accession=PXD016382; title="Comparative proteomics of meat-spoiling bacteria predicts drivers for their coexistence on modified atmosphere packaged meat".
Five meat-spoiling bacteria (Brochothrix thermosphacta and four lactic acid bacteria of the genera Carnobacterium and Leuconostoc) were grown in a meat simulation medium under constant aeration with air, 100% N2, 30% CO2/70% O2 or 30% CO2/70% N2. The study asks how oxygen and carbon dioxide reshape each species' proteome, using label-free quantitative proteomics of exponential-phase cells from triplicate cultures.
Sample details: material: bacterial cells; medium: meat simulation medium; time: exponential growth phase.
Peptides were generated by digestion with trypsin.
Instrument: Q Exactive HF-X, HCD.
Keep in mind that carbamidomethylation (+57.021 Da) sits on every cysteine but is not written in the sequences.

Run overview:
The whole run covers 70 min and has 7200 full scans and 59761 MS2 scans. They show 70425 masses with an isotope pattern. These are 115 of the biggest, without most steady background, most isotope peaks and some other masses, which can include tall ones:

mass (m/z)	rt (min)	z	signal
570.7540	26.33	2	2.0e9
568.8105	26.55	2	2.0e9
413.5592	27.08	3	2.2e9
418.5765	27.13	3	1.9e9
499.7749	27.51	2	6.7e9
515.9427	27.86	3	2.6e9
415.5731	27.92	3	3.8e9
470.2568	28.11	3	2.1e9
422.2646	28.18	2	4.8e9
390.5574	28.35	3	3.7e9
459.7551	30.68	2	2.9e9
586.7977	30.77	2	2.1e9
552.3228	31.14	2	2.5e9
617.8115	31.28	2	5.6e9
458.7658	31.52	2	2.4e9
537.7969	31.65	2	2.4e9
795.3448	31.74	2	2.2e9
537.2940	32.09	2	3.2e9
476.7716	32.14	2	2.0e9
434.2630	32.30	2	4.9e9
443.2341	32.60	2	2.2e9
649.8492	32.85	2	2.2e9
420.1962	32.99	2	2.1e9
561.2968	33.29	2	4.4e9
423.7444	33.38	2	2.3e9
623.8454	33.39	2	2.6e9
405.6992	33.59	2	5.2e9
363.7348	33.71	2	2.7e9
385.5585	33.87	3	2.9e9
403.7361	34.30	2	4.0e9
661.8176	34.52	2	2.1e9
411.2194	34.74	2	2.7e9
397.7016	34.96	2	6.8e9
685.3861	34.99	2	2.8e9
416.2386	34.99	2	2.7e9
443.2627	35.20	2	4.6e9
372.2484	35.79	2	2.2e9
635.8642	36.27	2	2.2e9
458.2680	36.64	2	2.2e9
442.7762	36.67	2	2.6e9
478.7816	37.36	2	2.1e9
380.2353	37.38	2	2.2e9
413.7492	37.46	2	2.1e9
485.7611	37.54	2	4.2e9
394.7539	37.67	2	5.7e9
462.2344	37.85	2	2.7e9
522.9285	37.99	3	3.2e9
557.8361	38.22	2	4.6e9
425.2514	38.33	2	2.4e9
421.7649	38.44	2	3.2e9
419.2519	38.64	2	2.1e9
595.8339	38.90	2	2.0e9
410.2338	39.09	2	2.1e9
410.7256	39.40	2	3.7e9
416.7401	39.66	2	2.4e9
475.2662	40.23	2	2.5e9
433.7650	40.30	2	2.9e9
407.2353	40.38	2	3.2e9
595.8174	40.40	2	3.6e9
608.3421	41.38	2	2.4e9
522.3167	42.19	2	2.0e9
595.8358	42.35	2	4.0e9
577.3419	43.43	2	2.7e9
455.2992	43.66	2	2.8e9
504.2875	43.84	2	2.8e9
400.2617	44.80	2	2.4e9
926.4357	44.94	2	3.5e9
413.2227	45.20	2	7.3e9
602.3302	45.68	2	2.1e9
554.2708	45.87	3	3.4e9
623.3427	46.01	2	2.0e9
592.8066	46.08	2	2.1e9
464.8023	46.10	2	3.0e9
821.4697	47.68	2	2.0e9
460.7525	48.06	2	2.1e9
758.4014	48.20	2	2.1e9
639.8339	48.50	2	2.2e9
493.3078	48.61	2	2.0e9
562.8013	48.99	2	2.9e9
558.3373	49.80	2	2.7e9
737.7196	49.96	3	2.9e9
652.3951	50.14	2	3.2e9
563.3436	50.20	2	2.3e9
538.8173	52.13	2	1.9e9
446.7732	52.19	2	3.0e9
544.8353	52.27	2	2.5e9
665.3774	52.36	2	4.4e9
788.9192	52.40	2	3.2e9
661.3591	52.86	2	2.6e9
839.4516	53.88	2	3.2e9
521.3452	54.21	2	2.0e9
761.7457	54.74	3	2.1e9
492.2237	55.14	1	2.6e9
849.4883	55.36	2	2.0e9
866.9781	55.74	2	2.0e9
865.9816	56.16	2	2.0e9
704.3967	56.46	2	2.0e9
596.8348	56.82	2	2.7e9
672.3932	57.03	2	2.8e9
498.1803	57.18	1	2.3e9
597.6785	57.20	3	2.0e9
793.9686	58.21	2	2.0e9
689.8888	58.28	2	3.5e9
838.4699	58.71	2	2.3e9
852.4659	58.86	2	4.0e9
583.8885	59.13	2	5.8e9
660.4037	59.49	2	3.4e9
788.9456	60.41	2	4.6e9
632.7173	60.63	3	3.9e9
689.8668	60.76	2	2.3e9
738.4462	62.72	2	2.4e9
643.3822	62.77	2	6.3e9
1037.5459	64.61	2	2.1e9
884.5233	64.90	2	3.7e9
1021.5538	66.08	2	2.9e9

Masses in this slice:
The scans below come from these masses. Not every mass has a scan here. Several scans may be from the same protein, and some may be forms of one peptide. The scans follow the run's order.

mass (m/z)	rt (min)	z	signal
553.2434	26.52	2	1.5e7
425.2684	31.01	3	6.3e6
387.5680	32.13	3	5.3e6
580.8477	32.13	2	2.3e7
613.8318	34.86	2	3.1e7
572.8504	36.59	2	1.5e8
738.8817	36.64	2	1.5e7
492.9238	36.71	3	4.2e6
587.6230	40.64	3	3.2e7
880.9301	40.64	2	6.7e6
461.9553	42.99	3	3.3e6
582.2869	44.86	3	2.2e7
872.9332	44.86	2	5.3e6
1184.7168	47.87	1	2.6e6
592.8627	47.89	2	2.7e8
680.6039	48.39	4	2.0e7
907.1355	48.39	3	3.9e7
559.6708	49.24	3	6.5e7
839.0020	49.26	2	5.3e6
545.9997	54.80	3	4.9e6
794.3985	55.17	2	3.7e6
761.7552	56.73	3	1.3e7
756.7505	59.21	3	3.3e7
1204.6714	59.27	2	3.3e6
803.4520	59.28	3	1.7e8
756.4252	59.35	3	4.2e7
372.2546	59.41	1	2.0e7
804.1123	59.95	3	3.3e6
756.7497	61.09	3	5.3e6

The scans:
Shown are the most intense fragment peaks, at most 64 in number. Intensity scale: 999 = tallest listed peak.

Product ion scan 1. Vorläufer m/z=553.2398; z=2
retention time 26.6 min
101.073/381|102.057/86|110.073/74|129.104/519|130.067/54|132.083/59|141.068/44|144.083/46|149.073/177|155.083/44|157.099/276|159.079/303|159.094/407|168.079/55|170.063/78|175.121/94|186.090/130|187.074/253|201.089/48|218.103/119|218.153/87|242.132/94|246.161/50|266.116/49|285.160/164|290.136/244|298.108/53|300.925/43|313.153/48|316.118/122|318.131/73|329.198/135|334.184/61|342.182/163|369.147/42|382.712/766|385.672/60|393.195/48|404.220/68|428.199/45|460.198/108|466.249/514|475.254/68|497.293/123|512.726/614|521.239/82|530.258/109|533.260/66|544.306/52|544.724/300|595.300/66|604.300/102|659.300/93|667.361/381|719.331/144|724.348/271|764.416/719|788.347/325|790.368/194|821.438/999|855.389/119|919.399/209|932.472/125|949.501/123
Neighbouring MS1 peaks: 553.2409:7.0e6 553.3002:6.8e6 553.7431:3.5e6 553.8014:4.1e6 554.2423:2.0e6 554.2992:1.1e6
Candidates:
#1 WMEEHM(ox)AR (0.99)
Protein: Putative pyruvate oxidase, thiamin-dependent, FAD-binding (BTBSAS_160025, A0A2X0Q197)
Ion assignments: [(175.121, "y1"), (246.161, "y2"), (393.195, "y3"), (530.258, "y4"), (659.300, "y5"), (788.347, "y6"), (919.399, "y7"), (460.198, "y7 2+"), (318.131, "b2"), (329.198, "y3-CH4SO"), (595.300, "y5-CH4SO"), (724.348, "y6-CH4SO"), (385.672, "y6-H2O 2+"), (855.389, "y7-CH4SO"), (428.199, "y7-CH4SO 2+"), (290.136, "a2"), (521.239, "precursor-CH4SO 2+"), (544.724, "precursor-NH3 2+"), (102.057, "immonium E"), (110.073, "immonium H"), (159.094, "immonium W")]

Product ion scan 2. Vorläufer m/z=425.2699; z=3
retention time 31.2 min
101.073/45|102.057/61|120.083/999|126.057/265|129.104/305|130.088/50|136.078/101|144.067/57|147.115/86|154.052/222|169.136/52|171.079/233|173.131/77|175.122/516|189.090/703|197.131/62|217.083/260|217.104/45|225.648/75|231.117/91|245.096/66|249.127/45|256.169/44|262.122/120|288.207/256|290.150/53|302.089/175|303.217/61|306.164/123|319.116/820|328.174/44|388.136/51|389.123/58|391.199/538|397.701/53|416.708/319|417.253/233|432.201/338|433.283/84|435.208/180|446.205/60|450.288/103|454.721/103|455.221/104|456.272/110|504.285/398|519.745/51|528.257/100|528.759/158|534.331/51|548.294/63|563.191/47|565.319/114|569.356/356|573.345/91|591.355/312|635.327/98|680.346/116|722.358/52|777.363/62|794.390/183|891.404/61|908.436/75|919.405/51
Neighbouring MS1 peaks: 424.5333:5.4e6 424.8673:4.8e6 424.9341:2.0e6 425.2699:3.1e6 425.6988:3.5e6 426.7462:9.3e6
Candidates:
#1 KPVMLIGTGTKK picked at isotope +1 (0.90)
Protein: Putative pyruvate oxidase, thiamin-dependent, FAD-binding (BTBSAS_160025, A0A2X0Q197)
Ion assignments: [(147.115, "y1"), (433.283, "y4"), (534.331, "y5"), (591.355, "y6"), (456.272, "b4"), (569.356, "b5"), (129.104, "y1-H2O"), (130.088, "y1-NH3"), (573.345, "y6-H2O")]

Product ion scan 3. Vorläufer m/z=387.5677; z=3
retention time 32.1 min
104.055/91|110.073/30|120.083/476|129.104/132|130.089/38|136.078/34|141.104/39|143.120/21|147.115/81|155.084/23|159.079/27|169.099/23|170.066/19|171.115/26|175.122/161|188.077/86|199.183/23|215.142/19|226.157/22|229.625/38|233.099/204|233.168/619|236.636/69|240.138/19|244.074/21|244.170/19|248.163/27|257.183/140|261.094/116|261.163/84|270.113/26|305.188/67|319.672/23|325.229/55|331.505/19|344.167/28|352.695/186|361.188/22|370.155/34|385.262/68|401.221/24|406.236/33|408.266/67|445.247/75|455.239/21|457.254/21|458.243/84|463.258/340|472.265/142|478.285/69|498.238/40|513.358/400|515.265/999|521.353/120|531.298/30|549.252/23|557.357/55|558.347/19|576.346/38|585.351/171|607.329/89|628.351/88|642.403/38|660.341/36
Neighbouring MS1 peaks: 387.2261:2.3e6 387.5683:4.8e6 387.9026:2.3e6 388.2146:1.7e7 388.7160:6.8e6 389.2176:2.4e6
Candidates:
#1 KPVM(ox)LIGTGTK (0.99)
Protein: Putative pyruvate oxidase, thiamin-dependent, FAD-binding (BTBSAS_160025, A0A2X0Q197)
Ion assignments: [(147.115, "y1"), (248.163, "y2"), (305.188, "y3"), (406.236, "y4"), (463.258, "y5"), (576.346, "y6"), (226.157, "b2"), (325.229, "b3"), (472.265, "b4"), (236.636, "b4 2+"), (585.351, "b5"), (129.104, "y1-H2O"), (130.089, "y1-NH3"), (445.247, "y5-H2O"), (408.266, "b4-CH4SO"), (455.239, "b4-NH3"), (521.353, "b5-CH4SO"), (557.357, "a5"), (104.055, "immonium M")]

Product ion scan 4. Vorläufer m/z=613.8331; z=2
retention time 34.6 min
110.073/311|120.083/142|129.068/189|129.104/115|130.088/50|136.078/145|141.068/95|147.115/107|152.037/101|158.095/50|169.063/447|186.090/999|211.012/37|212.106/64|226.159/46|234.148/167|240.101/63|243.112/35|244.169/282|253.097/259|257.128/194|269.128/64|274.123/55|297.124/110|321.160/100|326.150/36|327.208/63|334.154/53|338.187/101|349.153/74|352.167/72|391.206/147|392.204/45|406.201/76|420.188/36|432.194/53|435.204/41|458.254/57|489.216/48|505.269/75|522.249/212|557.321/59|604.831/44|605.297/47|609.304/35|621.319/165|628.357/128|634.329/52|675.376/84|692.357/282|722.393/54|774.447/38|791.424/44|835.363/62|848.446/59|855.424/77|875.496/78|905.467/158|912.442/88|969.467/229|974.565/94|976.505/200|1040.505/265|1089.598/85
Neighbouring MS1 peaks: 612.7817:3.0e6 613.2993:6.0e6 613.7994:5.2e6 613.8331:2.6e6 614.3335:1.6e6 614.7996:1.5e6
Candidates:
#1 HDVTVGIVGDSK (0.99)
Protein: Putative pyruvate oxidase, thiamin-dependent, FAD-binding (BTBSAS_160025, A0A2X0Q197)
Ion assignments: [(147.115, "y1"), (234.148, "y2"), (406.201, "y4"), (505.269, "y5"), (675.376, "y7"), (774.447, "y8"), (875.496, "y9"), (974.565, "y10"), (1089.598, "y11"), (253.097, "b2"), (352.167, "b3"), (609.304, "b6"), (722.393, "b7"), (129.104, "y1-H2O"), (130.088, "y1-NH3"), (334.154, "b3-H2O"), (435.204, "b4-H2O"), (604.831, "precursor-H2O 2+"), (327.208, "internal GIVG"), (110.073, "immonium H")]

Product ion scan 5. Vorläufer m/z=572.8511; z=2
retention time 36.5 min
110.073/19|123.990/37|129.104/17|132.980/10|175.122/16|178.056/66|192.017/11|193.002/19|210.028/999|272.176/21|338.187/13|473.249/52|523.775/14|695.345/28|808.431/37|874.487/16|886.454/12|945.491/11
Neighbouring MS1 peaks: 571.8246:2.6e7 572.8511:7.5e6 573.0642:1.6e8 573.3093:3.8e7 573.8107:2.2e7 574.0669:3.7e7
Candidates:
#1 KPVMLIGTGTK (0.60)
Protein: Putative pyruvate oxidase, thiamin-dependent, FAD-binding (BTBSAS_160025, A0A2X0Q197), if the peptide is right
Ion assignments: no ion series assigned

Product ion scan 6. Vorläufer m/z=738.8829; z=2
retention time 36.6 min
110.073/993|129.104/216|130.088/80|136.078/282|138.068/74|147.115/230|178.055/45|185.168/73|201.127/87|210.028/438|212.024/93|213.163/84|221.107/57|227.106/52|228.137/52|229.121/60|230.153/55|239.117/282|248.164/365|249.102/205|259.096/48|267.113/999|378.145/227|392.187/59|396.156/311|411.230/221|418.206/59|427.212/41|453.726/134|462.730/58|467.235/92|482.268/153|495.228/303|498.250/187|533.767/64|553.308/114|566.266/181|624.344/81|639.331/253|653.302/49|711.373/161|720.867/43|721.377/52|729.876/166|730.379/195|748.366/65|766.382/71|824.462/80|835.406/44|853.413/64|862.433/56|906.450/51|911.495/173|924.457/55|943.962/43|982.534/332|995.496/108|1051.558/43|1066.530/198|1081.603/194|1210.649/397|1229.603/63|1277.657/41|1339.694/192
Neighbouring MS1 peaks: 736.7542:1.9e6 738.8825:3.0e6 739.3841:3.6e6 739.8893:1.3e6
Candidates:
#1 HEEVASLSAAAYTK (0.99)
Protein: Putative pyruvate oxidase, thiamin-dependent, FAD-binding (BTBSAS_160025, A0A2X0Q197)
Ion assignments: [(147.115, "y1"), (248.164, "y2"), (411.230, "y3"), (482.268, "y4"), (553.308, "y5"), (624.344, "y6"), (711.373, "y7"), (824.462, "y8"), (911.495, "y9"), (982.534, "y10"), (1081.603, "y11"), (1210.649, "y12"), (1339.694, "y13"), (267.113, "b2"), (396.156, "b3"), (495.228, "b4"), (566.266, "b5"), (653.302, "b6"), (766.382, "b7"), (853.413, "b8"), (427.212, "b8 2+"), (924.457, "b9"), (462.730, "b9 2+"), (995.496, "b10"), (498.250, "b10 2+"), (1066.530, "b11"), (533.767, "b11 2+"), (1229.603, "b12"), (129.104, "y1-H2O"), (130.088, "y1-NH3"), (230.153, "y2-H2O"), (249.102, "b2-H2O"), (378.145, "b3-H2O"), (748.366, "b7-H2O"), (835.406, "b8-H2O"), (418.206, "b8-H2O 2+"), (906.450, "b9-H2O"), (453.726, "b9-H2O 2+"), (239.117, "a2"), (467.235, "a4"), (729.876, "precursor-H2O 2+"), (201.127, "internal SL"), (229.121, "internal EV"), (259.096, "internal EE"), (110.073, "immonium H"), (136.078, "immonium Y"), (730.379, "precursor-H2O 2+ isotope")]

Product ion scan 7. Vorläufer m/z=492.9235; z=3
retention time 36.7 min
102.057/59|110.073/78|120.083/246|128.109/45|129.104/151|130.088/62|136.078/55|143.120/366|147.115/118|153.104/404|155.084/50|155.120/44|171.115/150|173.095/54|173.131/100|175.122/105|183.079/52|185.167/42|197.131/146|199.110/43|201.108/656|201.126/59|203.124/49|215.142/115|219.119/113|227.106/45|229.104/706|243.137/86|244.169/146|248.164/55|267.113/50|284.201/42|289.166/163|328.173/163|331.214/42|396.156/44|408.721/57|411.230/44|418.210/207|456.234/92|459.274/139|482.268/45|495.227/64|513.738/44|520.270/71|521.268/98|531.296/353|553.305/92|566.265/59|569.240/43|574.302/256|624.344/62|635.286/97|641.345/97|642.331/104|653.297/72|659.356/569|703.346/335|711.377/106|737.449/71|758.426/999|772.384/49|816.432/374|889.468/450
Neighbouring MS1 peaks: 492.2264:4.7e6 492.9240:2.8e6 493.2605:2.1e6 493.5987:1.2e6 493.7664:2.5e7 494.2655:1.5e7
The same neutral mass as scan 6, at another charge and at about the same time. Recurring here: that scan's b6, y1, y2, y3, y4, y5, y6 and y7.
Candidates:
#1 HEEVASLSAAAYTK (0.90)
Protein: Putative pyruvate oxidase, thiamin-dependent, FAD-binding (BTBSAS_160025, A0A2X0Q197)
Ion assignments: [(147.115, "y1"), (248.164, "y2"), (411.230, "y3"), (482.268, "y4"), (553.305, "y5"), (624.344, "y6"), (711.377, "y7"), (267.113, "b2"), (396.156, "b3"), (495.227, "b4"), (566.265, "b5"), (653.297, "b6"), (129.104, "y1-H2O"), (130.088, "y1-NH3"), (635.286, "b6-H2O"), (418.210, "b8-H2O 2+"), (102.057, "immonium E"), (110.073, "immonium H"), (136.078, "immonium Y")]

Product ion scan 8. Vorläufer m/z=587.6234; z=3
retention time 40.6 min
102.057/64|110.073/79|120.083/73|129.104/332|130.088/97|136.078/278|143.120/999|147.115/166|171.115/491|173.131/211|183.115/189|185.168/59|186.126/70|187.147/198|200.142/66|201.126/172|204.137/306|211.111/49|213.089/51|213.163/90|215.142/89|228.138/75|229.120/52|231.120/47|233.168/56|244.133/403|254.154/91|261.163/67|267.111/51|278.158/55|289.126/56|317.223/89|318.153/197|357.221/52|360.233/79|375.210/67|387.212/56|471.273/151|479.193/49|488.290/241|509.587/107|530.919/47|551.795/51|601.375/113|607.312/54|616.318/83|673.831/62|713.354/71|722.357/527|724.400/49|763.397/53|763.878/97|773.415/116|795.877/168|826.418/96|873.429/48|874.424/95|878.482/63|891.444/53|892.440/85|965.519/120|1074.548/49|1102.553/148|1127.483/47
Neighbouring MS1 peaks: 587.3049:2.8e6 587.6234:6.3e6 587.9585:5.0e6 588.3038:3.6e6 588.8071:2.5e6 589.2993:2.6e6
Candidates:
#1 GIM(ox)PDEHSNYLGNIGK (0.99)
Protein: Putative pyruvate oxidase, thiamin-dependent, FAD-binding (BTBSAS_160025, A0A2X0Q197)
Ion assignments: [(147.115, "y1"), (204.137, "y2"), (317.223, "y3"), (488.290, "y5"), (601.375, "y6"), (878.482, "y8"), (965.519, "y9"), (551.795, "y10 2+"), (616.318, "y11 2+"), (673.831, "y12 2+"), (722.357, "y13 2+"), (795.877, "y14 2+"), (530.919, "y14 3+"), (171.115, "b2"), (318.153, "b3"), (129.104, "y1-H2O"), (130.088, "y1-NH3"), (186.126, "y2-H2O"), (607.312, "y11-H2O 2+"), (713.354, "y13-H2O 2+"), (763.878, "y14-CH4SO 2+"), (254.154, "b3-CH4SO"), (143.120, "a2"), (200.142, "internal NI-CO"), (213.089, "internal PD"), (228.138, "internal NI"), (267.111, "internal EH"), (479.193, "internal PDEH"), (102.057, "immonium E"), (110.073, "immonium H"), (136.078, "immonium Y")]

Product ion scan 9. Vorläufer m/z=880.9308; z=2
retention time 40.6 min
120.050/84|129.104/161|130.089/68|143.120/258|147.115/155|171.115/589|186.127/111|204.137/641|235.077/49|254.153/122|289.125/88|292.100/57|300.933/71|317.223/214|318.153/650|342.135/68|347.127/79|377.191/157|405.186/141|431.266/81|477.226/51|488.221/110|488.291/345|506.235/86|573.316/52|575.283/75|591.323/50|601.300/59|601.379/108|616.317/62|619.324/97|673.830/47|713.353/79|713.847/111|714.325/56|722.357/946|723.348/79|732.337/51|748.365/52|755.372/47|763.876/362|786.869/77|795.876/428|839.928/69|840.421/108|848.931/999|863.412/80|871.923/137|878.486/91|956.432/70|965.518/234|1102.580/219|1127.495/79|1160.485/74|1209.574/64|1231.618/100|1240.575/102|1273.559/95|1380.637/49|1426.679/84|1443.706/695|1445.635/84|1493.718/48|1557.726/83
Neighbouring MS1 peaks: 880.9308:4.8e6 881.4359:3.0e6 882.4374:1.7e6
The same neutral mass as scan 8, at another charge and at about the same time. Shared peaks include scan 8's y5, y6, y8, y9, y11 2+, y12 2+, y13 2+ and y14 2+.
Candidates:
#1 GIM(ox)PDEHSNYLGNIGK (0.99)
Protein: Putative pyruvate oxidase, thiamin-dependent, FAD-binding (BTBSAS_160025, A0A2X0Q197)
Ion assignments: [(147.115, "y1"), (204.137, "y2"), (317.223, "y3"), (431.266, "y4"), (488.291, "y5"), (601.379, "y6"), (878.486, "y8"), (965.518, "y9"), (1102.580, "y10"), (1231.618, "y11"), (616.317, "y11 2+"), (673.830, "y12 2+"), (1443.706, "y13"), (722.357, "y13 2+"), (795.876, "y14 2+"), (171.115, "b2"), (318.153, "b3"), (1160.485, "b10"), (1273.559, "b11"), (1557.726, "b14"), (129.104, "y1-H2O"), (130.089, "y1-NH3"), (186.127, "y2-H2O"), (1426.679, "y13-NH3"), (713.353, "y13-H2O 2+"), (713.847, "y13-NH3 2+"), (763.876, "y14-CH4SO 2+"), (786.869, "y14-H2O 2+"), (254.153, "b3-CH4SO"), (732.337, "b7-CH4SO"), (1209.574, "b11-CH4SO"), (1380.637, "b13-CH4SO"), (1493.718, "b14-CH4SO"), (143.120, "a2"), (848.931, "precursor-CH4SO 2+"), (871.923, "precursor-H2O 2+"), (342.135, "internal PDE")]

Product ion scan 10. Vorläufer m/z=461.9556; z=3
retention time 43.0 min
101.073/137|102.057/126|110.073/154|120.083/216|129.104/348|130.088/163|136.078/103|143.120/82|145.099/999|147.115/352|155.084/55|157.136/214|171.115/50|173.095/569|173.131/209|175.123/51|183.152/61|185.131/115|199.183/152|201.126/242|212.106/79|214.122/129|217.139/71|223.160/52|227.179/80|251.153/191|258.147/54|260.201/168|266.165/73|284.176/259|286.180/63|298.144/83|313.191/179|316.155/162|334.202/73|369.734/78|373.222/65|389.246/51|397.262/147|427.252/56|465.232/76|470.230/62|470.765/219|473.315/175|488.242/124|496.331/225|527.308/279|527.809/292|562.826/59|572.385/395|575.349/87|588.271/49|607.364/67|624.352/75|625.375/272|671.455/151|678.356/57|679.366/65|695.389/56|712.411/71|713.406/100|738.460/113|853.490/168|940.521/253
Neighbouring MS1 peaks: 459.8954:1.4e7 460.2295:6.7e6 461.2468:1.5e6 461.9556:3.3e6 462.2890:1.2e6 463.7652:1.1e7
Candidates:
#1 AKINAGSAVVNVLK (0.90)
Protein: Putative pyruvate oxidase, thiamin-dependent, FAD-binding (BTBSAS_160025, A0A2X0Q197)
Ion assignments: [(147.115, "y1"), (260.201, "y2"), (473.315, "y4"), (572.385, "y5"), (671.455, "y6"), (713.406, "b8"), (129.104, "y1-H2O"), (130.088, "y1-NH3"), (527.308, "y11-H2O 2+"), (527.809, "y11-NH3 2+"), (624.352, "b7-H2O"), (695.389, "b8-H2O")]

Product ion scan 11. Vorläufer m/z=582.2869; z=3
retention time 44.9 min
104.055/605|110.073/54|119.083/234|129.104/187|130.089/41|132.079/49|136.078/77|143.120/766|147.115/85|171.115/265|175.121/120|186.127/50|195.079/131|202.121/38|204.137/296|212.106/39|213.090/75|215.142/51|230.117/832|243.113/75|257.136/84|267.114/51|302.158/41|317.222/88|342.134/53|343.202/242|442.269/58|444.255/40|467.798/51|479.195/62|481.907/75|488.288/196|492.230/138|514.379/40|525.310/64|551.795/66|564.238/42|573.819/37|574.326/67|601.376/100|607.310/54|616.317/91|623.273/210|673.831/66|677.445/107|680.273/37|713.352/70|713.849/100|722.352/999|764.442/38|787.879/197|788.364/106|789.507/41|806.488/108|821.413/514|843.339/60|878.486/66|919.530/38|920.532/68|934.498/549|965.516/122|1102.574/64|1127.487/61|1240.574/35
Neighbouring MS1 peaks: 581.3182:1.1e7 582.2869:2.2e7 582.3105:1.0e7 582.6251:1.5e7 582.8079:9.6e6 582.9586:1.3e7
Compared with scan 9, the neutral mass is about 16.01 Da lighter. Shared peaks include scan 9's y5, y6, y8, y9, y10, y11 2+, y12 2+ and y13 2+. Shifted by that mass, divided by the ion's charge: scan 9's y14 2+ to 787.879.
Candidates:
#1 GIMPDEHSNYLGNIGK (0.90)
Protein: Putative pyruvate oxidase, thiamin-dependent, FAD-binding (BTBSAS_160025, A0A2X0Q197)
Ion assignments: [(147.115, "y1"), (204.137, "y2"), (317.222, "y3"), (488.288, "y5"), (601.376, "y6"), (764.442, "y7"), (878.486, "y8"), (965.516, "y9"), (1102.574, "y10"), (551.795, "y10 2+"), (616.317, "y11 2+"), (673.831, "y12 2+"), (722.352, "y13 2+"), (481.907, "y13 3+"), (787.879, "y14 2+"), (171.115, "b2"), (302.158, "b3"), (129.104, "y1-H2O"), (130.089, "y1-NH3"), (186.127, "y2-H2O"), (607.310, "y11-H2O 2+"), (713.352, "y13-H2O 2+"), (713.849, "y13-NH3 2+"), (564.238, "b10-NH3 2+"), (143.120, "a2"), (213.090, "internal PD"), (267.114, "internal EH"), (342.134, "internal PDE"), (479.195, "internal PDEH"), (680.273, "internal PDEHSN"), (104.055, "immonium M"), (110.073, "immonium H"), (136.078, "immonium Y")]
Looks chimeric with: TQIVVMGMER, 2+, precursor 582.31. Ions: y1 175.121, b2 230.117, b3 343.202, b4 442.269, y4 492.230, y5 623.273, y7 821.413, y8 934.498

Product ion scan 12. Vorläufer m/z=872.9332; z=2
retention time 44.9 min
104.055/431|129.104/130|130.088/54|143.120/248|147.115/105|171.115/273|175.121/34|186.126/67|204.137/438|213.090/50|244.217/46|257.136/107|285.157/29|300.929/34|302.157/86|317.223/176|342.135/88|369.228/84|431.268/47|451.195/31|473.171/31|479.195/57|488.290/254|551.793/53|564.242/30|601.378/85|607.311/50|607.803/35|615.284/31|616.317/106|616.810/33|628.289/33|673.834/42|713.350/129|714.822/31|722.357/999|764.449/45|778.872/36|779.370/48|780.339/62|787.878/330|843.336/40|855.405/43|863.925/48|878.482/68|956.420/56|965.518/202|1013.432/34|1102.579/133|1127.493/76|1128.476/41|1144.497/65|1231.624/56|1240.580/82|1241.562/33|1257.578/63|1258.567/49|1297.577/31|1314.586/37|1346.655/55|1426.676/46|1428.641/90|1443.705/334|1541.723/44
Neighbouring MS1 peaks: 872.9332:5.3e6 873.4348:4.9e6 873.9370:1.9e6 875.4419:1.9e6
The same neutral mass as scan 11, at another charge and at about the same time. The peaks in common include scan 11's y8, y9, y10, y10 2+, y11 2+, y12 2+, y13 2+ and y14 2+.
Candidates:
#1 GIMPDEHSNYLGNIGK (0.99)
Protein: Putative pyruvate oxidase, thiamin-dependent, FAD-binding (BTBSAS_160025, A0A2X0Q197)
Ion assignments: [(147.115, "y1"), (204.137, "y2"), (317.223, "y3"), (431.268, "y4"), (488.290, "y5"), (601.378, "y6"), (878.482, "y8"), (965.518, "y9"), (1102.579, "y10"), (551.793, "y10 2+"), (1231.624, "y11"), (616.317, "y11 2+"), (1346.655, "y12"), (673.834, "y12 2+"), (1443.705, "y13"), (722.357, "y13 2+"), (787.878, "y14 2+"), (171.115, "b2"), (302.157, "b3"), (780.339, "b7"), (1144.497, "b10"), (1257.578, "b11"), (1314.586, "b12"), (1428.641, "b13"), (714.822, "b13 2+"), (1541.723, "b14"), (129.104, "y1-H2O"), (130.088, "y1-NH3"), (186.126, "y2-H2O"), (607.311, "y11-H2O 2+"), (607.803, "y11-NH3 2+"), (1426.676, "y13-NH3"), (713.350, "y13-H2O 2+"), (778.872, "y14-H2O 2+"), (779.370, "y14-NH3 2+"), (1297.577, "b12-NH3"), (143.120, "a2"), (863.925, "precursor-H2O 2+"), (213.090, "internal PD"), (285.157, "internal LGN"), (342.135, "internal PDE"), (479.195, "internal PDEH"), (104.055, "immonium M")]

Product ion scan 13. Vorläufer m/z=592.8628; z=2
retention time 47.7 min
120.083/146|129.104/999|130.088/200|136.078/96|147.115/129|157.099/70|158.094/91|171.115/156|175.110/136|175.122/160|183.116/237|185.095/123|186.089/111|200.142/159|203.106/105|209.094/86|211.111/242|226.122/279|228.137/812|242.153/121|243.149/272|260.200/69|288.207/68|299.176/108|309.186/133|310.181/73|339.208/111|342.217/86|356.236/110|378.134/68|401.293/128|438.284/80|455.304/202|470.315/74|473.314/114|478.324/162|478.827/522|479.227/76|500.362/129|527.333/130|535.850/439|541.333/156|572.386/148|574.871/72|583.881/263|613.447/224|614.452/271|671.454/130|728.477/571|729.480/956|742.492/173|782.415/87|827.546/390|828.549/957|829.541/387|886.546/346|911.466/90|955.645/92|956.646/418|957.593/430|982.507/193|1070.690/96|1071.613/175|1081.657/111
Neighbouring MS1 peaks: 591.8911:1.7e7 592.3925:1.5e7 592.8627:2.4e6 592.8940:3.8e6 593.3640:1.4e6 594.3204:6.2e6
Compared with scan 10, the neutral mass is about 199.13 Da lighter. Recurring here: that scan's y1, y2, y4, y5 and y6.
Candidates:
#1 INAGSAVVNVLK (0.99)
Protein: Putative pyruvate oxidase, thiamin-dependent, FAD-binding (BTBSAS_160025, A0A2X0Q197)
Ion assignments: [(147.115, "y1"), (260.200, "y2"), (473.314, "y4"), (572.386, "y5"), (671.454, "y6"), (742.492, "y7"), (886.546, "y9"), (957.593, "y10"), (228.137, "b2"), (299.176, "b3"), (129.104, "y1-H2O"), (130.088, "y1-NH3"), (211.111, "b2-NH3"), (200.142, "a2")]
Looks chimeric with: INKVDLVILR, 2+, precursor 591.89. Ions: y1 175.122, y2 288.207, b3 356.236, y3 401.293, b4 455.304, y4 500.362, y5 613.447, y6 728.477, y7 827.546, y8 955.645

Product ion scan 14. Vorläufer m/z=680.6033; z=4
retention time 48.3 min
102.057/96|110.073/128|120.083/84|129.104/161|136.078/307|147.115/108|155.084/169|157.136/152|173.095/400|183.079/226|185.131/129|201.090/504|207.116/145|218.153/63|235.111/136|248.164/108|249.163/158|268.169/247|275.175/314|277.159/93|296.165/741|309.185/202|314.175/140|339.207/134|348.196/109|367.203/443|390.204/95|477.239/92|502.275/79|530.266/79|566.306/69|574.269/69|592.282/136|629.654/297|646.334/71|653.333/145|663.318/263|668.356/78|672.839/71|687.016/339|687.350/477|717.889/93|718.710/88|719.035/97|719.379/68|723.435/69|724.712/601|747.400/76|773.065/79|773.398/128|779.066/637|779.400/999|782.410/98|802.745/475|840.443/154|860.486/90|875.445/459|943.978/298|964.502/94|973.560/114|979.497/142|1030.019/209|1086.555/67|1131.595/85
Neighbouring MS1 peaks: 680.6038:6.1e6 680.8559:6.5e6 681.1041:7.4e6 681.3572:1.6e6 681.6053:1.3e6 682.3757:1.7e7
Candidates:
#1 EALAYLTAHGEEVTNRPFLQACTK (0.99)
Protein: Putative pyruvate oxidase, thiamin-dependent, FAD-binding (BTBSAS_160025, A0A2X0Q197)
Ion assignments: [(147.115, "y1"), (248.164, "y2"), (964.502, "y8"), (668.356, "y11 2+"), (717.889, "y12 2+"), (782.410, "y13 2+"), (875.445, "y15 2+"), (943.978, "y16 2+"), (629.654, "y16 3+"), (979.497, "y17 2+"), (653.333, "y17 3+"), (1030.019, "y18 2+"), (687.016, "y18 3+"), (1086.555, "y19 2+"), (724.712, "y19 3+"), (779.066, "y20 3+"), (802.745, "y21 3+"), (840.443, "y22 3+"), (201.090, "b2"), (314.175, "b3"), (129.104, "y1-H2O"), (183.079, "b2-H2O"), (296.165, "b3-H2O"), (367.203, "b4-H2O"), (530.266, "b5-H2O"), (102.057, "a1"), (173.095, "a2"), (157.136, "internal AL-CO"), (185.131, "internal AL"), (207.116, "internal AY-CO"), (235.111, "internal AY"), (249.163, "internal YL-CO"), (277.159, "internal YL"), (348.196, "internal LAY"), (110.073, "immonium H"), (120.083, "immonium F"), (136.078, "immonium Y"), (687.350, "y18 3+ isotope"), (779.400, "y20 3+ isotope")]

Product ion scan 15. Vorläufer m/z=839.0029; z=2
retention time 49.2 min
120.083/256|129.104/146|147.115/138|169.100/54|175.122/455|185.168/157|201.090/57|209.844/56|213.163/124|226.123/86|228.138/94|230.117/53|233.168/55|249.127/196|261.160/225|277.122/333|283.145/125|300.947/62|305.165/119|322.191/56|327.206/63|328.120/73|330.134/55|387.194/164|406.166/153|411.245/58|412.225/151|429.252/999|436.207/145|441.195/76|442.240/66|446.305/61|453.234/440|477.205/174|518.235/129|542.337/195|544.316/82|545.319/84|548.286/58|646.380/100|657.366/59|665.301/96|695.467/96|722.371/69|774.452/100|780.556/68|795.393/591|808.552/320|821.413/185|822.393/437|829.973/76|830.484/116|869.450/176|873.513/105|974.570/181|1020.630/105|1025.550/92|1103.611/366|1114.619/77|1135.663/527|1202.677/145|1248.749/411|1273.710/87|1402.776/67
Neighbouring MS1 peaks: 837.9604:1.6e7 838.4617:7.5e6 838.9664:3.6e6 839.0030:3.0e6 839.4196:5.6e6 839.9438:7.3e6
Candidates:
#1 RGVAVVIIPDDIPANK (0.90)
Protein: Putative pyruvate oxidase, thiamin-dependent, FAD-binding (BTBSAS_160025, A0A2X0Q197)
Ion assignments: [(147.115, "y1"), (261.160, "y2"), (429.252, "y4"), (542.337, "y5"), (657.366, "y6"), (869.450, "y8"), (695.467, "b7"), (808.552, "b8"), (1020.630, "b10"), (1135.663, "b11"), (1248.749, "b12"), (129.104, "y1-H2O"), (412.225, "y4-NH3"), (780.556, "a8"), (830.484, "precursor-NH3 2+"), (228.138, "internal GVA"), (283.145, "internal PAN"), (327.206, "internal GVAV"), (328.120, "internal PDD")]
Looks chimeric with: FEEAVETVQEASVLK, 2+, precursor 839.94. Ions: b2 277.122, b3 406.166, y4 446.305, b4 477.205, y7 774.452, y8 873.513, y9 974.570, y10 1103.611, y11 1202.677, y12 1273.710

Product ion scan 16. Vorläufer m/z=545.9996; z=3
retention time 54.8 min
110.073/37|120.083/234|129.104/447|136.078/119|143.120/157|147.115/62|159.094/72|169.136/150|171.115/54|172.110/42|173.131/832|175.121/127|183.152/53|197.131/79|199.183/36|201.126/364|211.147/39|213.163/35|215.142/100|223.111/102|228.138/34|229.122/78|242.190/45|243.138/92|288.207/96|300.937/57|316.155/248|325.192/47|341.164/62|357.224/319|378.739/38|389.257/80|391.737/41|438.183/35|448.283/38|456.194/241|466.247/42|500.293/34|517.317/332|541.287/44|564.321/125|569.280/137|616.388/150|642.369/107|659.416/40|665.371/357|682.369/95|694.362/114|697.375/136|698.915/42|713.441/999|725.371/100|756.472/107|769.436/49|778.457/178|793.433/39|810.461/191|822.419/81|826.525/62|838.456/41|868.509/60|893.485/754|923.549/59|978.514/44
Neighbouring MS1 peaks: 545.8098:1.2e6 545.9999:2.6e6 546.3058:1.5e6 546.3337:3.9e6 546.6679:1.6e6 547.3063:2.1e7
Candidates:
#1 IKPGWDILPVQTIR (0.99)
Protein: o-succinylbenzoate synthase (menC, A0A291BYF5)
Ion assignments: [(175.121, "y1"), (288.207, "y2"), (389.257, "y3"), (517.317, "y4"), (616.388, "y5"), (713.441, "y6"), (357.224, "y6 2+"), (826.525, "y7"), (242.190, "b2"), (697.375, "b6"), (810.461, "b7"), (923.549, "b8"), (500.293, "y4-NH3"), (793.433, "b7-NH3"), (325.192, "internal PVQ"), (341.164, "internal PGW"), (456.194, "internal PGWD"), (569.280, "internal PGWDI"), (682.369, "internal PGWDIL"), (159.094, "immonium W")]

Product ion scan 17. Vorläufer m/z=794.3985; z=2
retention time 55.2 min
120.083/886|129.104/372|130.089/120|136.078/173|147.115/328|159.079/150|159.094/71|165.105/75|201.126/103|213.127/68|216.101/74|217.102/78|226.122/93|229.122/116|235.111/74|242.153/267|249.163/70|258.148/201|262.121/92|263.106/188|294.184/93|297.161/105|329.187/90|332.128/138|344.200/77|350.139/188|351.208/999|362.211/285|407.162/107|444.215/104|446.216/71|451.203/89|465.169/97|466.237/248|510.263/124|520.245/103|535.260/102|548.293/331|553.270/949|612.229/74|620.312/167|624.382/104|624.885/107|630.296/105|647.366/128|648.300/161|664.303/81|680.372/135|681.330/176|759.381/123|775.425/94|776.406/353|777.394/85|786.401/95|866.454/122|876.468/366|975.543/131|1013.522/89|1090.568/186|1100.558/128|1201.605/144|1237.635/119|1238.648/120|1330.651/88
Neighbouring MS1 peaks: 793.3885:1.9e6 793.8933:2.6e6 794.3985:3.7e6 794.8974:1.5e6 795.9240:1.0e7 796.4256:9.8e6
Candidates:
#1 SAVETSFWGIYAEK (0.99)
Protein: o-succinylbenzoate synthase (menC, A0A291BYF5)
Ion assignments: [(147.115, "y1"), (510.263, "y4"), (680.372, "y6"), (866.454, "y7"), (1013.522, "y8"), (1100.558, "y9"), (1201.605, "y10"), (1330.651, "y11"), (159.079, "b2"), (258.148, "b3"), (129.104, "y1-H2O"), (130.089, "y1-NH3"), (329.187, "y3-H2O"), (120.083, "immonium F"), (136.078, "immonium Y"), (159.094, "immonium W")]

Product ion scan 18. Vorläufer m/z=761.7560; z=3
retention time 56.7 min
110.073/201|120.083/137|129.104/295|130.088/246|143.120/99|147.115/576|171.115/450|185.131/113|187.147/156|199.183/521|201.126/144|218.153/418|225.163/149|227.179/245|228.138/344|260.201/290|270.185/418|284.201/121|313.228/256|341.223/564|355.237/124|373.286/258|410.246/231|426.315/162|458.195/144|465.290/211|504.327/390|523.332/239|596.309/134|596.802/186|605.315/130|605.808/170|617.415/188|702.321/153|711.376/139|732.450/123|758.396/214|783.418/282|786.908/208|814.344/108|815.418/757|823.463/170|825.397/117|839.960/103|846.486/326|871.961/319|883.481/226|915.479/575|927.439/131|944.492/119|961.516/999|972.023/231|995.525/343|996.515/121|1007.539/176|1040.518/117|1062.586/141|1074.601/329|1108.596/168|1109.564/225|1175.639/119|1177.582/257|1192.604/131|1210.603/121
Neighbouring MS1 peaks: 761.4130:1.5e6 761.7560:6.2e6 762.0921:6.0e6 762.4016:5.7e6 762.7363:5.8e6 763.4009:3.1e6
Candidates:
#1 IGVALSIGGPGAIHLLNGM(ox)YDAK (0.99)
Protein: Putative pyruvate oxidase, thiamin-dependent, FAD-binding (BTBSAS_160025, A0A2X0Q197)
Ion assignments: [(147.115, "y1"), (218.153, "y2"), (814.344, "y7"), (927.439, "y8"), (1040.518, "y9"), (1177.582, "y10"), (758.396, "y14 2+"), (786.908, "y15 2+"), (815.418, "y16 2+"), (871.961, "y17 2+"), (915.479, "y18 2+"), (972.023, "y19 2+"), (1007.539, "y20 2+"), (171.115, "b2"), (270.185, "b3"), (341.223, "b4"), (129.104, "y1-H2O"), (130.088, "y1-NH3"), (201.126, "y2-NH3"), (783.418, "y16-CH4SO 2+"), (839.960, "y17-CH4SO 2+"), (883.481, "y18-CH4SO 2+"), (523.332, "b6-H2O"), (143.120, "a2"), (313.228, "a4"), (185.131, "internal AL"), (228.138, "internal LN"), (284.201, "internal VAL"), (110.073, "immonium H")]
Looks chimeric with: IITHPNFNGNTLDNDIMLIK, 3+, precursor 761.74. Ions: b2 227.179, y2 260.201, y3 373.286, b4 465.290, y4 504.327, y5 617.415, b7 823.463, y7 846.486, y8 961.516, y9 1074.601

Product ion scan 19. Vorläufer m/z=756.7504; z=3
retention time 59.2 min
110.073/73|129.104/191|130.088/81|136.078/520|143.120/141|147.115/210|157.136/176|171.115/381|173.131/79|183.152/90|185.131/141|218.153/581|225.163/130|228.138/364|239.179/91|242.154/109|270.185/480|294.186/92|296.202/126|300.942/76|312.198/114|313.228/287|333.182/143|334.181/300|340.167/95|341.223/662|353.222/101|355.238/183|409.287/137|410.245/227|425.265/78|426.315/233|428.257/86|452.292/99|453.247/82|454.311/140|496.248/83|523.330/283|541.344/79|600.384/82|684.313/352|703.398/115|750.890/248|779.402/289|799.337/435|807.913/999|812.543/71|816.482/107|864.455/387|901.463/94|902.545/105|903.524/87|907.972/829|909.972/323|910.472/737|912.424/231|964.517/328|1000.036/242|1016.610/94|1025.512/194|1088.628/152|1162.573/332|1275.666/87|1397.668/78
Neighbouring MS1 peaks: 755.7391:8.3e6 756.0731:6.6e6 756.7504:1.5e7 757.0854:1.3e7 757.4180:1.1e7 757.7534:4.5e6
Against scan 18, this peptide measures about 15.02 Da lighter. Recurring here: scan 18's b2, b3, b4, y1 and y2. Shifted by that mass, divided by the ion's charge: that scan's y7 to 799.337, y8 to 912.424, y9 to 1025.512, y10 to 1162.573, y14 2+ to 750.890.
Candidates:
#1 IGVALSIGGPGAIHLLN(deam)GMYDAK (0.99)
Protein: Putative pyruvate oxidase, thiamin-dependent, FAD-binding (BTBSAS_160025, A0A2X0Q197)
Ion assignments: [(147.115, "y1"), (218.153, "y2"), (333.182, "y3"), (496.248, "y4"), (684.313, "y6"), (799.337, "y7"), (912.424, "y8"), (1025.512, "y9"), (1162.573, "y10"), (1275.666, "y11"), (750.890, "y14 2+"), (779.402, "y15 2+"), (807.913, "y16 2+"), (864.455, "y17 2+"), (907.972, "y18 2+"), (964.517, "y19 2+"), (1000.036, "y20 2+"), (171.115, "b2"), (270.185, "b3"), (341.223, "b4"), (454.311, "b5"), (541.344, "b6"), (129.104, "y1-H2O"), (130.088, "y1-NH3"), (523.330, "b6-H2O"), (143.120, "a2"), (313.228, "a4"), (426.315, "a5"), (157.136, "internal AL-CO"), (185.131, "internal AL"), (228.138, "internal GVA"), (242.154, "internal GAI"), (110.073, "immonium H"), (136.078, "immonium Y")]

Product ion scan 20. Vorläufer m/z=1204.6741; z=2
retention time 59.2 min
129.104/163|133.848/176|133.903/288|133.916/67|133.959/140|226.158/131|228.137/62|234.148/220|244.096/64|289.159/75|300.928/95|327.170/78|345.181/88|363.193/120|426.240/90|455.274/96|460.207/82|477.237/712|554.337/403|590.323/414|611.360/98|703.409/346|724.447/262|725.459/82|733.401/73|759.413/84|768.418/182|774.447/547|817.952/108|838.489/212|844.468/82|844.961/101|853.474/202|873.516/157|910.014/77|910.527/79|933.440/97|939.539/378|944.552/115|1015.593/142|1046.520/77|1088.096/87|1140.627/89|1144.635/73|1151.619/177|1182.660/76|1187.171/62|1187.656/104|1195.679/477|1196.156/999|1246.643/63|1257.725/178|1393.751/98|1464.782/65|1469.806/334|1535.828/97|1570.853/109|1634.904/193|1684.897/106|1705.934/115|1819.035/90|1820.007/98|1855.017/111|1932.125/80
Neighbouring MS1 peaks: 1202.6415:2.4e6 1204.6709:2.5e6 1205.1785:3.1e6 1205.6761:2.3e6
Candidates:
#1 KPTQVGLNTPDLEAAVALINESK (0.99)
Protein: Putative pyruvate oxidase, thiamin-dependent, FAD-binding (BTBSAS_160025, A0A2X0Q197)
Ion assignments: [(234.148, "y2"), (363.193, "y3"), (477.237, "y4"), (590.323, "y5"), (703.409, "y6"), (774.447, "y7"), (873.516, "y8"), (944.552, "y9"), (1015.593, "y10"), (1144.635, "y11"), (1257.725, "y12"), (1469.806, "y14"), (1570.853, "y15"), (1684.897, "y16"), (1855.017, "y18"), (1140.627, "y22 2+"), (226.158, "b2"), (554.337, "b5"), (611.360, "b6"), (724.447, "b7"), (838.489, "b8"), (939.539, "b9"), (1151.619, "b11"), (1393.751, "b13"), (1464.782, "b14"), (1535.828, "b15"), (768.418, "b15 2+"), (1634.904, "b16"), (817.952, "b16 2+"), (1705.934, "b17"), (853.474, "b17 2+"), (1819.035, "b18"), (910.014, "b18 2+"), (1088.096, "b21 2+"), (129.104, "y1-H2O"), (345.181, "y3-H2O"), (460.207, "y4-NH3"), (759.413, "b15-H2O 2+"), (844.468, "b17-H2O 2+"), (844.961, "b17-NH3 2+"), (1196.156, "precursor-NH3 2+"), (228.137, "internal QV"), (244.096, "internal NE"), (327.170, "internal PTQ"), (426.240, "internal PTQV")]

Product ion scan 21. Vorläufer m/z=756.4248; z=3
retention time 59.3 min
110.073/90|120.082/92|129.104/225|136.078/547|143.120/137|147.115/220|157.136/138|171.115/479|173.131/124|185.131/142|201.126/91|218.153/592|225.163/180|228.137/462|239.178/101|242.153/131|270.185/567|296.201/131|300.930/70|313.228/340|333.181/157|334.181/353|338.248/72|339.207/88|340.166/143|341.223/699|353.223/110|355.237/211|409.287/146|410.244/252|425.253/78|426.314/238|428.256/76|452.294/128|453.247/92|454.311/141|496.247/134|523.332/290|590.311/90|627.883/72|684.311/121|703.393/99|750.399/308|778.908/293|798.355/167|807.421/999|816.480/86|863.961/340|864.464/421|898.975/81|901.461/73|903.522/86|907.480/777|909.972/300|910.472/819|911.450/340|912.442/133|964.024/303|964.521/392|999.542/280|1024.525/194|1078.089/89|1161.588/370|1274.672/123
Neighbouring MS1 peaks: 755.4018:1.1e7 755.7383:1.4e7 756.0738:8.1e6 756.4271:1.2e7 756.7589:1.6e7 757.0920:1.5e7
Compared with scan 19, the neutral mass is about 0.98 Da lighter. The peaks in common include that scan's b3, b4, b5, y1, y2, y3, y4 and y6. Moved by the same mass: that scan's y7 to 798.355, y8 to 911.450, y9 to 1024.525, y10 to 1161.588, y11 to 1274.672.
Candidates:
#1 IGVALSIGGPGAIHLLNGMYDAK (0.99)
Protein: Putative pyruvate oxidase, thiamin-dependent, FAD-binding (BTBSAS_160025, A0A2X0Q197)
Ion assignments: [(147.115, "y1"), (218.153, "y2"), (333.181, "y3"), (496.247, "y4"), (684.311, "y6"), (798.355, "y7"), (911.450, "y8"), (1024.525, "y9"), (1161.588, "y10"), (1274.672, "y11"), (750.399, "y14 2+"), (778.908, "y15 2+"), (807.421, "y16 2+"), (863.961, "y17 2+"), (907.480, "y18 2+"), (964.024, "y19 2+"), (999.542, "y20 2+"), (171.115, "b2"), (270.185, "b3"), (341.223, "b4"), (454.311, "b5"), (129.104, "y1-H2O"), (201.126, "y2-NH3"), (523.332, "b6-H2O"), (143.120, "a2"), (313.228, "a4"), (426.314, "a5"), (157.136, "internal AL-CO"), (185.131, "internal AL"), (228.137, "internal LN"), (242.153, "internal GAI"), (339.207, "internal PGAI"), (110.073, "immonium H"), (136.078, "immonium Y"), (864.464, "y17 2+ isotope"), (964.521, "y19 2+ isotope")]

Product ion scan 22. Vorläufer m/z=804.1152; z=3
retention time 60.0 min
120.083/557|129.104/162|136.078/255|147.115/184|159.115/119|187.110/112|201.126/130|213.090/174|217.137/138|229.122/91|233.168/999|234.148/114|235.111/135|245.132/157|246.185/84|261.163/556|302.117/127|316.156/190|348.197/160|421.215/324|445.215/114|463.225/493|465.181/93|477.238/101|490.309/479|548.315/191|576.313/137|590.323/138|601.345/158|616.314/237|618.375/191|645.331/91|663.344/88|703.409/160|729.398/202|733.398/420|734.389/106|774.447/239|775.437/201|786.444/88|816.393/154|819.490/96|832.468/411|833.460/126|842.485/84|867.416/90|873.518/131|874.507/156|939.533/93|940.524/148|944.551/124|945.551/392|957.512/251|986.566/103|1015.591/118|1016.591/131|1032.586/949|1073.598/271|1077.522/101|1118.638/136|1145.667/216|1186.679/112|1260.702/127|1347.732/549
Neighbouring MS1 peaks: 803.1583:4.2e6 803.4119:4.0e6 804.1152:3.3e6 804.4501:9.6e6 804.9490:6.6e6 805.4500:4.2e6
Candidates:
#1 KPTQVGLN(deam)TPDLEAAVALINESK picked at isotope +1 (0.70)
#2 KPTQ(deam)VGLNTPDLEAAVALINESK picked at isotope +1 (0.15)
#3 KPTQVGLNTPDLEAAVALINESK picked at isotope +2 (0.05)
Deamidation and a 13C precursor both add about 1 Da.
Protein: Putative pyruvate oxidase, thiamin-dependent, FAD-binding (BTBSAS_160025, A0A2X0Q197)
Ion assignments for the first candidate: [(147.115, "y1"), (234.148, "y2"), (477.238, "y4"), (590.323, "y5"), (703.409, "y6"), (774.447, "y7"), (873.518, "y8"), (944.551, "y9"), (1015.591, "y10"), (940.524, "b9"), (733.398, "b14 2+"), (129.104, "y1-H2O"), (945.551, "y9 isotope"), (1016.591, "y10 isotope")]

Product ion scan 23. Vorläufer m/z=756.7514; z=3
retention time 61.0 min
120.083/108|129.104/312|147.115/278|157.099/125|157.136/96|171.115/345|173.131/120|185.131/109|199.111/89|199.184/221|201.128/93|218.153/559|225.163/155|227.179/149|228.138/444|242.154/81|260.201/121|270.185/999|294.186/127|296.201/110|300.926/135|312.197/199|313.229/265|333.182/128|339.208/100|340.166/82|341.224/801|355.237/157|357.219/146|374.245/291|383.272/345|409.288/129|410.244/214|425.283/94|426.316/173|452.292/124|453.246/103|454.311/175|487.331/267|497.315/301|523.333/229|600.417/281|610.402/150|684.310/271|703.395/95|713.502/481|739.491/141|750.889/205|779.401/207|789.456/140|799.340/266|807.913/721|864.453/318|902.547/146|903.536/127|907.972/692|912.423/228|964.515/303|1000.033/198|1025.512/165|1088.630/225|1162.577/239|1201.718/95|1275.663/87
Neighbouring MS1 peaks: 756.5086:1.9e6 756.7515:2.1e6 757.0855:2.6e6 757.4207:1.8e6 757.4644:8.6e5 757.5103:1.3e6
Same precursor as scan 19, but 2 min later. Shared peaks include that scan's y11, y14 2+, y15 2+, y16 2+, y17 2+, y18 2+, y19 2+ and y20 2+.
Candidates:
#1 IGVALSIGGPGAIHLLN(deam)GMYDAK (0.99)
Protein: Putative pyruvate oxidase, thiamin-dependent, FAD-binding (BTBSAS_160025, A0A2X0Q197)
Ion assignments: [(147.115, "y1"), (218.153, "y2"), (333.182, "y3"), (684.310, "y6"), (799.340, "y7"), (912.423, "y8"), (1025.512, "y9"), (1162.577, "y10"), (1275.663, "y11"), (750.889, "y14 2+"), (779.401, "y15 2+"), (807.913, "y16 2+"), (864.453, "y17 2+"), (907.972, "y18 2+"), (964.515, "y19 2+"), (1000.033, "y20 2+"), (171.115, "b2"), (270.185, "b3"), (341.224, "b4"), (454.311, "b5"), (129.104, "y1-H2O"), (201.128, "y2-NH3"), (523.333, "b6-H2O"), (313.229, "a4"), (426.316, "a5"), (157.099, "internal GV"), (157.136, "internal AL-CO"), (185.131, "internal AL"), (199.184, "internal LL-CO"), (227.179, "internal LL"), (228.138, "internal GVA"), (242.154, "internal GAI"), (339.208, "internal PGAI")]

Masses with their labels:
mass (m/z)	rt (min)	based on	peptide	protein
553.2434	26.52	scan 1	WMEEHM(ox)AR	Putative pyruvate oxidase, thiamin-dependent, FAD-binding (A0A2X0Q197)
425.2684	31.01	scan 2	KPVMLIGTGTKK picked at isotope +1	Putative pyruvate oxidase, thiamin-dependent, FAD-binding (A0A2X0Q197)
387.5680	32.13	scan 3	KPVM(ox)LIGTGTK	Putative pyruvate oxidase, thiamin-dependent, FAD-binding (A0A2X0Q197)
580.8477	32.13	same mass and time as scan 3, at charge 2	KPVM(ox)LIGTGTK	Putative pyruvate oxidase, thiamin-dependent, FAD-binding (A0A2X0Q197)
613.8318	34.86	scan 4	HDVTVGIVGDSK	Putative pyruvate oxidase, thiamin-dependent, FAD-binding (A0A2X0Q197)
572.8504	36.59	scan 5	KPVMLIGTGTK (uncertain)	Putative pyruvate oxidase, thiamin-dependent, FAD-binding (A0A2X0Q197), if the peptide is right
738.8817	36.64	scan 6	HEEVASLSAAAYTK	Putative pyruvate oxidase, thiamin-dependent, FAD-binding (A0A2X0Q197)
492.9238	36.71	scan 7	HEEVASLSAAAYTK	Putative pyruvate oxidase, thiamin-dependent, FAD-binding (A0A2X0Q197)
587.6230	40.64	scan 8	GIM(ox)PDEHSNYLGNIGK	Putative pyruvate oxidase, thiamin-dependent, FAD-binding (A0A2X0Q197)
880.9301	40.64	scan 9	GIM(ox)PDEHSNYLGNIGK	Putative pyruvate oxidase, thiamin-dependent, FAD-binding (A0A2X0Q197)
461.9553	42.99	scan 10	AKINAGSAVVNVLK	Putative pyruvate oxidase, thiamin-dependent, FAD-binding (A0A2X0Q197)
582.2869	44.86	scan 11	GIMPDEHSNYLGNIGK	Putative pyruvate oxidase, thiamin-dependent, FAD-binding (A0A2X0Q197)
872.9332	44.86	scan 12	GIMPDEHSNYLGNIGK	Putative pyruvate oxidase, thiamin-dependent, FAD-binding (A0A2X0Q197)
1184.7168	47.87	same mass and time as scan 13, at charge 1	INAGSAVVNVLK	Putative pyruvate oxidase, thiamin-dependent, FAD-binding (A0A2X0Q197)
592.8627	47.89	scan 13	INAGSAVVNVLK	Putative pyruvate oxidase, thiamin-dependent, FAD-binding (A0A2X0Q197)
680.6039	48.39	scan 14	EALAYLTAHGEEVTNRPFLQACTK	Putative pyruvate oxidase, thiamin-dependent, FAD-binding (A0A2X0Q197)
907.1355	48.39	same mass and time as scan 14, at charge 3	EALAYLTAHGEEVTNRPFLQACTK	Putative pyruvate oxidase, thiamin-dependent, FAD-binding (A0A2X0Q197)
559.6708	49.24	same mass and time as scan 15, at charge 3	RGVAVVIIPDDIPANK	Putative pyruvate oxidase, thiamin-dependent, FAD-binding (A0A2X0Q197)
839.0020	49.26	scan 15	RGVAVVIIPDDIPANK	Putative pyruvate oxidase, thiamin-dependent, FAD-binding (A0A2X0Q197)
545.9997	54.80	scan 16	IKPGWDILPVQTIR	menC
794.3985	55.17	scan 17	SAVETSFWGIYAEK	menC
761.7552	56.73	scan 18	IGVALSIGGPGAIHLLNGM(ox)YDAK	Putative pyruvate oxidase, thiamin-dependent, FAD-binding (A0A2X0Q197)
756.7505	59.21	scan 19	IGVALSIGGPGAIHLLN(deam)GMYDAK	Putative pyruvate oxidase, thiamin-dependent, FAD-binding (A0A2X0Q197)
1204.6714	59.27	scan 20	KPTQVGLNTPDLEAAVALINESK	Putative pyruvate oxidase, thiamin-dependent, FAD-binding (A0A2X0Q197)
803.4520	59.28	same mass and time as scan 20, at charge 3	KPTQVGLNTPDLEAAVALINESK	Putative pyruvate oxidase, thiamin-dependent, FAD-binding (A0A2X0Q197)
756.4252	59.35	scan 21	IGVALSIGGPGAIHLLNGMYDAK	Putative pyruvate oxidase, thiamin-dependent, FAD-binding (A0A2X0Q197)
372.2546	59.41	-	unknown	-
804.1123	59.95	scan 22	KPTQVGLN(deam)TPDLEAAVALINESK picked at isotope +1 (uncertain)	Putative pyruvate oxidase, thiamin-dependent, FAD-binding (A0A2X0Q197)
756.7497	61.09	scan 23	IGVALSIGGPGAIHLLN(deam)GMYDAK	Putative pyruvate oxidase, thiamin-dependent, FAD-binding (A0A2X0Q197)

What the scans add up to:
- Scans 1, 2, 3, 4, 6, 7, 8, 9, 10, 11, 12, 13, 14, 15, 18, 19, 20, 21, 22 and 23: 12 peptides of Putative pyruvate oxidase, thiamin-dependent, FAD-binding (BTBSAS_160025, A0A2X0Q197). These scans cover residues 2-15, 51-64, 69-91, 154-169, 182-216, 240-255, 304-339 and 347-354 of its 576 residues. Scan 5 may belong here too.
- Scans 16 and 17: 2 peptides of o-succinylbenzoate synthase (menC, A0A291BYF5). These scans cover residues 103-116 and 165-178 of its 368 residues.